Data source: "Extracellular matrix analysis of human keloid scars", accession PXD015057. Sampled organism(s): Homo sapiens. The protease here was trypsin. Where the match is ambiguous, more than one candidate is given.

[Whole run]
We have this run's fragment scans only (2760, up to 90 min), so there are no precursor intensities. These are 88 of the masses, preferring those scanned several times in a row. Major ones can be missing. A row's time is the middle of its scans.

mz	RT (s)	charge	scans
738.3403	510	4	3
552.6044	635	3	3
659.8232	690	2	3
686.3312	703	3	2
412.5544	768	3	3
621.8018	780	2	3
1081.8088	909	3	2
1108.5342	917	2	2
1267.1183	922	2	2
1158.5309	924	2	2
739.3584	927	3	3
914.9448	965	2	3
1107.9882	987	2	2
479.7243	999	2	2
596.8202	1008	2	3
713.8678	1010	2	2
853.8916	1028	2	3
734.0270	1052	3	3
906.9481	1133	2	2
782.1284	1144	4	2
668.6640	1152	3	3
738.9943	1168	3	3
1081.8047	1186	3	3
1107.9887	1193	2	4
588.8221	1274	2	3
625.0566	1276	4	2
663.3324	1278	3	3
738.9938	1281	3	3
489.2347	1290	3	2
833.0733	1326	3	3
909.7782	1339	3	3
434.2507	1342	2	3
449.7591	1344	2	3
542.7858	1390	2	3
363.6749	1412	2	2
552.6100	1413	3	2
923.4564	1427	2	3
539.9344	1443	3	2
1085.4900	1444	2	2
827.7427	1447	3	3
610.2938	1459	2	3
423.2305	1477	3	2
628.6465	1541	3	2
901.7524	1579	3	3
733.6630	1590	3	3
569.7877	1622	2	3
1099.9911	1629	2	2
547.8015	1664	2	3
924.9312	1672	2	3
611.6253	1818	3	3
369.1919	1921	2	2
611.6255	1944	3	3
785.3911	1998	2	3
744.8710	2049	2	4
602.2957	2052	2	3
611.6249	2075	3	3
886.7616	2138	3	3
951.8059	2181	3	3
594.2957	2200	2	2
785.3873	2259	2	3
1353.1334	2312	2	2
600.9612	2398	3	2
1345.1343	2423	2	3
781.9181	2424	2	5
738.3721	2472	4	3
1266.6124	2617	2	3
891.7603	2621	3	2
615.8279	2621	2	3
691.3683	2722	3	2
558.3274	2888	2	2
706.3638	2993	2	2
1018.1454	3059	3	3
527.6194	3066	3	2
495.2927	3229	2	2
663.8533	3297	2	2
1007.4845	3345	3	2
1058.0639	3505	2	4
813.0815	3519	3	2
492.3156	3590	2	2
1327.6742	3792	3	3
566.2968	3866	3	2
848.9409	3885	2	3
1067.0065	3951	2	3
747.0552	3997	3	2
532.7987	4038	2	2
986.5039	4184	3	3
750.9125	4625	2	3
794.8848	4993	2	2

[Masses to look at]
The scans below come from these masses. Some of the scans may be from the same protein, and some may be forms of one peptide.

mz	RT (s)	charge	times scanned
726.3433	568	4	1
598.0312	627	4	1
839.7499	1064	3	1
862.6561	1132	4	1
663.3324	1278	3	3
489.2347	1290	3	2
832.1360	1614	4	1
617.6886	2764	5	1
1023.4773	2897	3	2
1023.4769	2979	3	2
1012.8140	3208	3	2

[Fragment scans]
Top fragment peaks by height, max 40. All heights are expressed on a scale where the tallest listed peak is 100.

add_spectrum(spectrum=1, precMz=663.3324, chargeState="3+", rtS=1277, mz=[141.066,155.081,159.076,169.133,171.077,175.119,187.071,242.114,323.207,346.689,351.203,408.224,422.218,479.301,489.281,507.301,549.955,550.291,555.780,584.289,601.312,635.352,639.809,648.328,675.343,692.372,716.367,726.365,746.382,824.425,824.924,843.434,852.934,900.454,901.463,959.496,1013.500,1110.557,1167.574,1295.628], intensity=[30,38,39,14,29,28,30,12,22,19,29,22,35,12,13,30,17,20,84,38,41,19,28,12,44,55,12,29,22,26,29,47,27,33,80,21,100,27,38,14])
First choice: GEPGPVGVQGPP(+15.99)GPAGEEGKR, strong, 90%
Protein: Collagen alpha-1(I) chain (COL1A1, P02452)
Labelled peaks: int. PG 155.081; a2+ 159.076; int. P(+15.99)G 171.077; y1+ 175.119; b2+ 187.071; int. PGPV 351.203; int. PGPVG 408.224; y8++ 422.218; y4+ 489.281; y11++ 555.780; y12++ 584.289; y19+++ 601.312; y13-NH3++ 639.809; y13++ 648.328; y6+ 675.343; y15++ 726.365; y7+ 746.382; y17++ 824.425; y17++ isotope 824.924; y8+ 843.434; y18++ 852.934; y9+ 900.454; y19++ 901.463; y10+ 1013.500; y11+ 1110.557; y12+ 1167.574; y13+ 1295.628

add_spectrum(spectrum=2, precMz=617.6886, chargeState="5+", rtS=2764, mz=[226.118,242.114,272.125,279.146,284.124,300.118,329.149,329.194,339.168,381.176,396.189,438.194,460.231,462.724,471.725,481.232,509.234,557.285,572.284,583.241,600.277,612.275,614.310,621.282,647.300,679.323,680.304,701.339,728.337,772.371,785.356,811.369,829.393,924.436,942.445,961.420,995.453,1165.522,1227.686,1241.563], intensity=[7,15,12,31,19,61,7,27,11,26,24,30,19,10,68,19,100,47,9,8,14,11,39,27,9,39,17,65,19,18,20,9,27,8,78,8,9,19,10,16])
First choice: GLP(+15.99)GPP(+15.99)GAP(+15.99)GPQGFQGPPGEP(+15.99)GEP(+15.99)GASGPMGPR, very weak, 25%; GLP(+15.99)GPP(+15.99)GAPGPQGFQGPP(+15.99)GEP(+15.99)GEP(+15.99)GASGPMGPR, very weak, 5%; other, moderate, 70%
Localization is not certain.
Protein: Collagen alpha-1(I) chain (COL1A1, P02452), if the peptide is right
Labelled peaks for the first candidate: int. PQ 226.118; int. P(+15.99)GA 242.114; y5++ 279.146; int. PGE 284.124; int. GEP(+15.99) 300.118; y3+ 329.194; int. PP(+15.99)GA 339.168; int. P(+15.99)GPP(+15.99) 381.176; int. P(+15.99)GPQ 396.189; int. P(+15.99)GPP(+15.99)G 438.194; y4+ 460.231; y10-H2O++ 462.724; y10++ 471.725; int. P(+15.99)GPP(+15.99)GA 509.234; y5+ 557.285; int. P(+15.99)GPQGF 600.277; y13-H2O++ 612.275; y6+ 614.310; y13++ 621.282; y7+ 701.339; y8+ 772.371; y17++ 811.369; y9+ 829.393; y10-H2O+ 924.436; y10+ 942.445; y13+ 1241.563

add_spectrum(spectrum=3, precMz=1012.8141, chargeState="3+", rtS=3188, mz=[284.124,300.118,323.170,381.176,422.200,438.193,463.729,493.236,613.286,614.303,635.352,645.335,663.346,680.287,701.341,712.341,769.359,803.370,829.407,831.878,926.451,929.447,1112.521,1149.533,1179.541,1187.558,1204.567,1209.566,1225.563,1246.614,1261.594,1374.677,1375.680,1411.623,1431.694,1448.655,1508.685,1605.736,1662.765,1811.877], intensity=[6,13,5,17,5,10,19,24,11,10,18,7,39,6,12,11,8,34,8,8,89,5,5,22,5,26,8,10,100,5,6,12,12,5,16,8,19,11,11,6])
First choice: GLP(+15.99)GPPGAPGPQGFQGPPGEP(+15.99)GEPGASGPMGPR, very weak, 30%; GLPGPP(+15.99)GAPGPQGFQGPPGEP(+15.99)GEPGASGPMGPR, very weak, 10%; other, weak, 60%
Localization is not certain.
Protein: Collagen alpha-1(I) chain (COL1A1, P02452), if the peptide is right
Labelled peaks for the first candidate: int. PGE 284.124; int. GEP(+15.99) 300.118; b4-H2O+ 323.170; int. PPGE 381.176; int. P(+15.99)GPPG 422.200; y10++ 463.729; y13++ 613.286; y6+ 614.303; a8+ 635.352; b8-H2O+ 645.335; b8+ 663.346; y7+ 701.341; y17++ 803.370; y9+ 829.407; y18++ 831.878; y10+ 926.451; y12+ 1112.521; y25++ 1187.558; y13+ 1225.563; b14+ 1246.614; b15+ 1374.677; b15+ isotope 1375.680; y15+ 1411.623; b16+ 1431.694; y16+ 1508.685; y17+ 1605.736; y18+ 1662.765; b20+ 1811.877

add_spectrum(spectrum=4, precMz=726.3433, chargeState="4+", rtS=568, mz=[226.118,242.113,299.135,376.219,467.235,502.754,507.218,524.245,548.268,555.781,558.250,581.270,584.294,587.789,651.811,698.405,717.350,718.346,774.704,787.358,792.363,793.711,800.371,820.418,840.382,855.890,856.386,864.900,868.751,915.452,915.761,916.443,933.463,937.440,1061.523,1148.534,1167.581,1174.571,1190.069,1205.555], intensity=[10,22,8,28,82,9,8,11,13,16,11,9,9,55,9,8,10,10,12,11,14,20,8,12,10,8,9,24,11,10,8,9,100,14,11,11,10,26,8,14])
First choice: GPSGPQGPGGPP(+15.99)GPKGNSGEP(+15.99)GAP(+15.99)GSKGDTGAK, very weak, 30%; other, moderate, 70%
Protein: Collagen alpha-1(I) chain (COL1A1, P02452), if the peptide is right
Labelled peaks: int. PQ 226.118; b3+ 242.113; b4+ 299.135; y4+ 376.219; y10++ 467.235; y11++ 502.754; b6-NH3+ 507.218; b6+ 524.245; y6+ 548.268; int. P(+15.99)GSKGD 558.250; b7+ 581.270; y13++ 587.789; y26+++ 774.704; b10+ 792.363; y27+++ 793.711; y9+ 820.418; b20-H2O++ 855.890; b20-NH3++ 856.386; b20++ 864.900; y29+++ 868.751; y10-H2O+ 915.452; y10-NH3+ 916.443; y10+ 933.463; y12+ 1061.523; y13+ 1174.571; y27++ 1190.069

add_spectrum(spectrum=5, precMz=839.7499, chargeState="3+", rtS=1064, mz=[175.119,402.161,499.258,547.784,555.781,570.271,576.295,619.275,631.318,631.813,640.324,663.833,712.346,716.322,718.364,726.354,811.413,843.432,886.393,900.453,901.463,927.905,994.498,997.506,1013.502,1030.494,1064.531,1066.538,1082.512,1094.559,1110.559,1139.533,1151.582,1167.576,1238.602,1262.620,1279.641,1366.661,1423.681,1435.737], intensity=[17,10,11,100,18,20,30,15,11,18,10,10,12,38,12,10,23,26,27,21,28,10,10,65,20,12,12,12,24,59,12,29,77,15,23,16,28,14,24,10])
Compared with scan 1, this peptide measures about 529.25 Da heavier. The peaks in common include scan 1's y1+, y8+, y9+ and y19++. Shifted by that mass: that scan's b2+ to 716.322 (b8+ here).
First choice: GDTGAKGEP(+15.99)GPVGVQGPPGPAGEEGKR, moderate, 70%; other, very weak, 30%
Protein: Collagen alpha-1(I) chain (COL1A1, P02452), if the peptide is right
Labelled peaks: y1+ 175.119; b5+ 402.161; y10++ 499.258; y11++ 547.784; b13++ 570.271; y12++ 576.295; y13-H2O++ 631.318; y13-NH3++ 631.813; y13++ 640.324; b16++ 712.346; b8+ 716.322; y15++ 718.364; y8+ 843.432; b10+ 886.393; y9+ 900.453; y19++ 901.463; y21++ 994.498; y10+ 997.506; b12+ 1082.512; y11+ 1094.559; b13+ 1139.533; y12+ 1151.582; b14+ 1238.602; y13-NH3+ 1262.620; y13+ 1279.641; b15+ 1366.661; b16+ 1423.681; y15+ 1435.737

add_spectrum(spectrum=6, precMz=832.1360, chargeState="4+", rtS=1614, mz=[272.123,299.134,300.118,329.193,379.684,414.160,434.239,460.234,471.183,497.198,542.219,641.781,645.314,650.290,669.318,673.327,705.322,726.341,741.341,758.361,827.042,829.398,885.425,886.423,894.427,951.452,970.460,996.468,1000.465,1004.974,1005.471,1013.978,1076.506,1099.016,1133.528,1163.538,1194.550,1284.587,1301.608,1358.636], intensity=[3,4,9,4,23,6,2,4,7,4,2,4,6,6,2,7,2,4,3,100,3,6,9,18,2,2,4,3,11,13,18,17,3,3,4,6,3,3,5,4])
First choice: GFSGLDGAKGDAGPAGPKGEP(+15.99)GSP(+15.99)GENGAP(+15.99)GQMGPR, weak, 40%; other, weak, 60%
Protein: Collagen alpha-1(I) chain (COL1A1, P02452), if the peptide is right
Labelled peaks: int. P(+15.99)GQ 299.134; int. GEP(+15.99) 300.118; y3+ 329.193; y7++ 379.684; int. P(+15.99)GEN 414.160; y4+ 460.234; int. P(+15.99)GENG 471.183; int. P(+15.99)GENGA 542.219; y13-NH3++ 641.781; y6+ 645.314; y13++ 650.290; b8+ 705.322; y7-NH3+ 741.341; y7+ 758.361; y8+ 829.398; b20++ 885.425; y9+ 886.423; b22++ 970.460; y10+ 1000.465; b23-H2O++ 1004.974; b11+ 1005.471; b23++ 1013.978; b12+ 1076.506; b25++ 1099.016; b13+ 1133.528; b26++ 1163.538; b29++ 1284.587; b15+ 1301.608; b16+ 1358.636

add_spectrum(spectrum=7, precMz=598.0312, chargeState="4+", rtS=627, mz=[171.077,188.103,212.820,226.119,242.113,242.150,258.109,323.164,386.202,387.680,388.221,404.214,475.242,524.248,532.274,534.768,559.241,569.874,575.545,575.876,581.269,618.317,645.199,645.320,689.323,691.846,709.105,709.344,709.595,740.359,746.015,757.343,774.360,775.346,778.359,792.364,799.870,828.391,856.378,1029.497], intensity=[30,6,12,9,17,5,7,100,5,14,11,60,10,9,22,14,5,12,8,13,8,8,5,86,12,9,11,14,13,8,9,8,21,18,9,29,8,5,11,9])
First choice: GPSGPQGPGGPP(+15.99)GP(+15.99)KGNSGEP(+15.99)GAP(+15.99)GSK, very weak, 10%; GPSGPQGPGGP(+15.99)P(+15.99)GPKGNSGEP(+15.99)GAP(+15.99)GSK, very weak, 10%; GPSGPQGP(+15.99)GGPP(+15.99)GPKGNSGEP(+15.99)GAP(+15.99)GSK, very weak, 10%; other, moderate, 70%
Localization is not certain.
Protein: Collagen alpha-1(I) chain (COL1A1, P02452), if the peptide is right
Labelled peaks for the first candidate: int. P(+15.99)G 171.077; int. PQ 226.119; b3+ 242.113; int. P(+15.99)K 242.150; int. P(+15.99)GS 258.109; y7++ 323.164; y4-H2O+ 386.202; y8++ 387.680; y4+ 404.214; b6+ 524.248; y6+ 532.274; b7+ 581.269; y7+ 645.320; y8-NH3+ 757.343; y8+ 774.360; b10-NH3+ 775.346; b10+ 792.364; b19-NH3++ 799.870

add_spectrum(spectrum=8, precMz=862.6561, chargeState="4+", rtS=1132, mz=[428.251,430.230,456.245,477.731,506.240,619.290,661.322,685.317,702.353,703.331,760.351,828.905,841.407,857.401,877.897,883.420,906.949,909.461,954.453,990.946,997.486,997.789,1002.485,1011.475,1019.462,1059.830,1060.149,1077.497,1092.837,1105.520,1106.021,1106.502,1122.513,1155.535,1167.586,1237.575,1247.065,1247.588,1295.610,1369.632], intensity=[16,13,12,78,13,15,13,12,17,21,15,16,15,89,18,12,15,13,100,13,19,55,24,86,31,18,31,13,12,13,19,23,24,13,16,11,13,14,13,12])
First choice: GNSGEP(+15.99)GAP(+15.99)GSKGDTGAKGEP(+15.99)GPVGVQGPPGP(+15.99)AGEEGK, very weak, 30%; other, moderate, 70%
Protein: Collagen alpha-1(I) chain (COL1A1, P02452), if the peptide is right
Labelled peaks: y10++ 477.731; y11++ 506.240; b23+++ 685.317; y7+ 703.331; y8+ 760.351; y9+ 857.401; y10+ 954.453; y11+ 1011.475; y36+++ 1092.837; b25++ 1105.520; b25++ isotope 1106.021; y12-NH3+ 1122.513; b28++ 1247.588; y14+ 1295.610

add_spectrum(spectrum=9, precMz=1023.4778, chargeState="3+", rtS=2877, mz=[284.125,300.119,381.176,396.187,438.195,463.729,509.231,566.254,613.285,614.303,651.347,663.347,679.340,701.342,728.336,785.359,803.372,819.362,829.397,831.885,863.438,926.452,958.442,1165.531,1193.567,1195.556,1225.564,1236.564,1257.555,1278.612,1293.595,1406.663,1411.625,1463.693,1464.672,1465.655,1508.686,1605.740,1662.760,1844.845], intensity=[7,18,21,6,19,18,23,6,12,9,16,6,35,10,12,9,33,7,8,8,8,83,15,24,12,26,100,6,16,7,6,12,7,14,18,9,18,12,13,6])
First choice: GLP(+15.99)GPP(+15.99)GAP(+15.99)GPQGFQGPPGEP(+15.99)GEPGASGPMGPR, very weak, 35%; other, moderate, 65%
Protein: Collagen alpha-1(I) chain (COL1A1, P02452), if the peptide is right
Labelled peaks: int. PGE 284.125; int. GEP(+15.99) 300.119; int. P(+15.99)GPP(+15.99) 381.176; int. P(+15.99)GPQ 396.187; y10++ 463.729; y13++ 613.285; y6+ 614.303; a8+ 651.347; b8+ 679.340; y7+ 701.342; y17++ 803.372; y9+ 829.397; y18++ 831.885; y10+ 926.452; y25++ 1195.556; y13+ 1225.564; b14+ 1278.612; b15+ 1406.663; y15+ 1411.625; b16+ 1463.693; y16+ 1508.686; y17+ 1605.740; y18+ 1662.760

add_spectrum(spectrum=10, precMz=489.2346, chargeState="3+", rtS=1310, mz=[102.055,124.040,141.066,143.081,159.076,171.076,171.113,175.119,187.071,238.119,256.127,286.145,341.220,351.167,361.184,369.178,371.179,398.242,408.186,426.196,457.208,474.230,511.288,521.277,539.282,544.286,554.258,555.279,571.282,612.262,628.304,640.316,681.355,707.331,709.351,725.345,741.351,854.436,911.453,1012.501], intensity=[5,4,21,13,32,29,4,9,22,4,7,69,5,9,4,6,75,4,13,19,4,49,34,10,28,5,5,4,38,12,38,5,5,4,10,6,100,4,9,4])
First choice: GEP(+15.99)GPTGLP(+15.99)GPP(+15.99)GER, moderate, 70%; other, very weak, 30%
Protein: Collagen alpha-1(I) chain (COL1A1, P02452), if the peptide is right
Labelled peaks: immonium E 102.055; int. P(+15.99)G-CO 143.081; a2+ 159.076; int. P(+15.99)G 171.076; int. GL 171.113; y1+ 175.119; b2+ 187.071; int. GPT-H2O 238.119; int. GPT 256.127; y5++ 286.145; y3+ 361.184; int. P(+15.99)GPT 369.178; y7++ 371.179; int. P(+15.99)GPTG 426.196; y4-NH3+ 457.208; y4+ 474.230; int. P(+15.99)GPTGL 539.282; y5-NH3+ 554.258; y11++ 555.279; y5+ 571.282; b7+ 612.262; y6+ 628.304; y13++ 640.316; b8-H2O+ 707.331; b8+ 725.345; y7+ 741.351; y8+ 854.436; y9+ 911.453; y10+ 1012.501

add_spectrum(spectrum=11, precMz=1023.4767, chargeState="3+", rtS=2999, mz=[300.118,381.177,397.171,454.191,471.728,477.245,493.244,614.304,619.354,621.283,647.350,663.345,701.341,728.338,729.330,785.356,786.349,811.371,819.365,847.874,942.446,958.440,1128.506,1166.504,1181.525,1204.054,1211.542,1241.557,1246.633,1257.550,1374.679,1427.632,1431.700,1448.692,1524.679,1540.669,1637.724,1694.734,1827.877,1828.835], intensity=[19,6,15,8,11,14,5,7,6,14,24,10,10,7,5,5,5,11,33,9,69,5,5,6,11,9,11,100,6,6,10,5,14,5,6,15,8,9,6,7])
First choice: GLPGPPGAP(+15.99)GPQGFQGPP(+15.99)GEP(+15.99)GEP(+15.99)GASGPMGPR, very weak, 30%; other, moderate, 70%
Protein: Collagen alpha-1(I) chain (COL1A1, P02452), if the peptide is right
Labelled peaks: int. P(+15.99)GE 300.118; int. PP(+15.99)GE 397.171; y10++ 471.728; int. PGPPGA 477.245; y6+ 614.304; a8+ 619.354; y13++ 621.283; b8+ 647.350; y7+ 701.341; y17++ 819.365; y18++ 847.874; y10+ 942.446; y12+ 1128.506; y25++ 1211.542; y13+ 1241.557; b14+ 1246.633; b15+ 1374.679; y15+ 1427.632; b16+ 1431.700; y16+ 1540.669; y17+ 1637.724; y18+ 1694.734; b20+ 1827.877

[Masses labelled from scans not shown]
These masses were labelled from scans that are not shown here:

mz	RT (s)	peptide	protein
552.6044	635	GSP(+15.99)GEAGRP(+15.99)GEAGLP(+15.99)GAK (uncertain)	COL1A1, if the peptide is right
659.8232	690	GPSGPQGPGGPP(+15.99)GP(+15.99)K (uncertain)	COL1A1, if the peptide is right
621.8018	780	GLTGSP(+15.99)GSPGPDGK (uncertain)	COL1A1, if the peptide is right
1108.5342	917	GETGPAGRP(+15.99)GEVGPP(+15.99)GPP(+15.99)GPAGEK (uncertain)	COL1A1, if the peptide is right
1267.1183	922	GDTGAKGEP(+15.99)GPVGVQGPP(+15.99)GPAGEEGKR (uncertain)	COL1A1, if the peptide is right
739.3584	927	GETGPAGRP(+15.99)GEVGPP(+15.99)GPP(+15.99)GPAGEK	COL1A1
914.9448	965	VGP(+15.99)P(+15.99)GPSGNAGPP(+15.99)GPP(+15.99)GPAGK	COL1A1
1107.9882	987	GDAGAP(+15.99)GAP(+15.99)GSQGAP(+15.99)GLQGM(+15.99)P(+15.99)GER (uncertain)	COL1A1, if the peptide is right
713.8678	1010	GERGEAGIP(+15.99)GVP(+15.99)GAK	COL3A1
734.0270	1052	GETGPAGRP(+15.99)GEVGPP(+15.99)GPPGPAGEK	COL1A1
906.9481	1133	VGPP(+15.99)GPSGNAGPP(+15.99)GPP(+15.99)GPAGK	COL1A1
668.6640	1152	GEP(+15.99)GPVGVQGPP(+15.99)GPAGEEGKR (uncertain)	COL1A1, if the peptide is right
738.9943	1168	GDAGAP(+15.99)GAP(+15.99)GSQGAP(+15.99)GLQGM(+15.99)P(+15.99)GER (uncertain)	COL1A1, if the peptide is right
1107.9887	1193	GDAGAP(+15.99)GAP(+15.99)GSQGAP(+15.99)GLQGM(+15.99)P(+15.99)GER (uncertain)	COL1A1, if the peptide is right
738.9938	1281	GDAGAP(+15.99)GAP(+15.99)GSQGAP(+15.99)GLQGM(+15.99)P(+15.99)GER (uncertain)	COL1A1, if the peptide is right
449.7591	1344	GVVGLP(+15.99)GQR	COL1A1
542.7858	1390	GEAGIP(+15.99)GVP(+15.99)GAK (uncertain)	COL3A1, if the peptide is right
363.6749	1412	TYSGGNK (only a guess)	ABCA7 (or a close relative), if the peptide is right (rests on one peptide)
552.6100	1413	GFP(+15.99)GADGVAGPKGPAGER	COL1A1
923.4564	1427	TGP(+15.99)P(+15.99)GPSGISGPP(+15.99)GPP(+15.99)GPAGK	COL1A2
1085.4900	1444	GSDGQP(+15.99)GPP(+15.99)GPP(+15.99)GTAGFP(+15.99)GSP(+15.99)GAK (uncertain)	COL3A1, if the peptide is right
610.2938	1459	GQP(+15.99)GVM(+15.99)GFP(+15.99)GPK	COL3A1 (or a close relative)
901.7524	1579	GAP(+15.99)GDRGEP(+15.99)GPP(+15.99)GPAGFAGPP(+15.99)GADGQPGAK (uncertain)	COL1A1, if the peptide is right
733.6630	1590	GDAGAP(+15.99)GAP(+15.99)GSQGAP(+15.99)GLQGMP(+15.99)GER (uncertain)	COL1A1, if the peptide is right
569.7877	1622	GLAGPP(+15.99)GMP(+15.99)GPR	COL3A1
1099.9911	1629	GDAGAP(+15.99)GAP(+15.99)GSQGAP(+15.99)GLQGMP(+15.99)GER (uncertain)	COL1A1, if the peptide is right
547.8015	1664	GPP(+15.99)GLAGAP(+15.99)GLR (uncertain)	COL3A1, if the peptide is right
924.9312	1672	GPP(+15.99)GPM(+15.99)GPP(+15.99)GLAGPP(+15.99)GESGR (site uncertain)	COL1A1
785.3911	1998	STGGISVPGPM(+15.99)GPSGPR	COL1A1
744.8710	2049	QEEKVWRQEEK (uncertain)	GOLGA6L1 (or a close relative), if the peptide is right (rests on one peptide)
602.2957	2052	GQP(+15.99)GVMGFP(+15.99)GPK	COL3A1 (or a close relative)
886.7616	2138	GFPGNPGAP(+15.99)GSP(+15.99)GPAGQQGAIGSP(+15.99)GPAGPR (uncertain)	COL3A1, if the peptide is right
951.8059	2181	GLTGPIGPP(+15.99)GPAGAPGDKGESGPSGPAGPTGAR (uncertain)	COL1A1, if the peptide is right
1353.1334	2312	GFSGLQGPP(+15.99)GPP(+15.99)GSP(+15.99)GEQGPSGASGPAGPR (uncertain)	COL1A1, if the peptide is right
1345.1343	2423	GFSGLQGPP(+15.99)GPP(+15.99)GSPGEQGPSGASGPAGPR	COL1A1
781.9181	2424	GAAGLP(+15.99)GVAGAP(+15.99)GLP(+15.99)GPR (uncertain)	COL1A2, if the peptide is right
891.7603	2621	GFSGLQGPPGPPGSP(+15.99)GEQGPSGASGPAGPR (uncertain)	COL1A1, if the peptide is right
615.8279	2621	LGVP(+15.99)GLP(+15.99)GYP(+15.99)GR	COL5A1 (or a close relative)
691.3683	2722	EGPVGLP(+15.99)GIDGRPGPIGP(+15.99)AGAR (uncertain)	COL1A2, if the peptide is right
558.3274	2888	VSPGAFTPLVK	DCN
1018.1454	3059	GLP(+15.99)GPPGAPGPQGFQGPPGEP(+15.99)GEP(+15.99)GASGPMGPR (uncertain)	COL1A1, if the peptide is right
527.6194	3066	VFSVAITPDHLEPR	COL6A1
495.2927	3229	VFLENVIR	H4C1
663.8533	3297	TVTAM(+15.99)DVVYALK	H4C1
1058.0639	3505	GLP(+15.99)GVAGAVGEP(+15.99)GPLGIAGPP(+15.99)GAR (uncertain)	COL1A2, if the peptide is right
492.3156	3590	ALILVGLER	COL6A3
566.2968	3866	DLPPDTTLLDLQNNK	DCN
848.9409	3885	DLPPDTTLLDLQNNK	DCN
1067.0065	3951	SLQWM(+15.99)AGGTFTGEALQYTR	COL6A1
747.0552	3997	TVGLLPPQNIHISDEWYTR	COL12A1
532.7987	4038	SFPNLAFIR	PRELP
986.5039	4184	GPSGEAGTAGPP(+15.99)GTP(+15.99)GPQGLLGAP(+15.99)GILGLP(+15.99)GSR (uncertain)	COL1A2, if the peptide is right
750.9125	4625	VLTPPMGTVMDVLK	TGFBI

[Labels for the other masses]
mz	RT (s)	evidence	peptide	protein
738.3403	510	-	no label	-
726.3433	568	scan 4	GPSGPQGPGGPP(+15.99)GPKGNSGEP(+15.99)GAP(+15.99)GSKGDTGAK (only a guess)	COL1A1, if the peptide is right
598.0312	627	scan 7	GPSGPQGPGGPP(+15.99)GP(+15.99)KGNSGEP(+15.99)GAP(+15.99)GSK (only a guess)	COL1A1, if the peptide is right
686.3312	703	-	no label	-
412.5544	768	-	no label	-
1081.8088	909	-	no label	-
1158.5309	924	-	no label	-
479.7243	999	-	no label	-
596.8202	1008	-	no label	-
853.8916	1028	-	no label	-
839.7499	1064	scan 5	GDTGAKGEP(+15.99)GPVGVQGPPGPAGEEGKR (uncertain)	COL1A1, if the peptide is right
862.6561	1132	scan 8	GNSGEP(+15.99)GAP(+15.99)GSKGDTGAKGEP(+15.99)GPVGVQGPPGP(+15.99)AGEEGK (only a guess)	COL1A1, if the peptide is right
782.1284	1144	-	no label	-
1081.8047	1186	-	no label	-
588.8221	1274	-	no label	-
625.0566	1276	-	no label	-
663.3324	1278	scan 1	GEPGPVGVQGPP(+15.99)GPAGEEGKR	COL1A1
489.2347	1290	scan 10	GEP(+15.99)GPTGLP(+15.99)GPP(+15.99)GER (uncertain)	COL1A1, if the peptide is right
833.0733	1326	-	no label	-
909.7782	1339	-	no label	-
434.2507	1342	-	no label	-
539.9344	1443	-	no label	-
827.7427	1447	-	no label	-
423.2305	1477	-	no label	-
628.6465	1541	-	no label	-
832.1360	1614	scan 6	GFSGLDGAKGDAGPAGPKGEP(+15.99)GSP(+15.99)GENGAP(+15.99)GQMGPR (only a guess)	COL1A1, if the peptide is right
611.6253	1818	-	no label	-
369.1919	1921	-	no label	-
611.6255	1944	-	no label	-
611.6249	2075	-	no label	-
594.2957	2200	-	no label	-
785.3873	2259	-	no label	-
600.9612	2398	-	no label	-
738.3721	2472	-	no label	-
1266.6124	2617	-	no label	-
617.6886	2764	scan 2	GLP(+15.99)GPP(+15.99)GAP(+15.99)GPQGFQGPPGEP(+15.99)GEP(+15.99)GASGPMGPR (only a guess)	COL1A1, if the peptide is right
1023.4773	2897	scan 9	GLP(+15.99)GPP(+15.99)GAP(+15.99)GPQGFQGPPGEP(+15.99)GEPGASGPMGPR (only a guess)	COL1A1, if the peptide is right
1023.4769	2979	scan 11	GLPGPPGAP(+15.99)GPQGFQGPP(+15.99)GEP(+15.99)GEP(+15.99)GASGPMGPR (only a guess)	COL1A1, if the peptide is right
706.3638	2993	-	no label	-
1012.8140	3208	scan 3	GLP(+15.99)GPPGAPGPQGFQGPPGEP(+15.99)GEPGASGPMGPR (only a guess)	COL1A1, if the peptide is right
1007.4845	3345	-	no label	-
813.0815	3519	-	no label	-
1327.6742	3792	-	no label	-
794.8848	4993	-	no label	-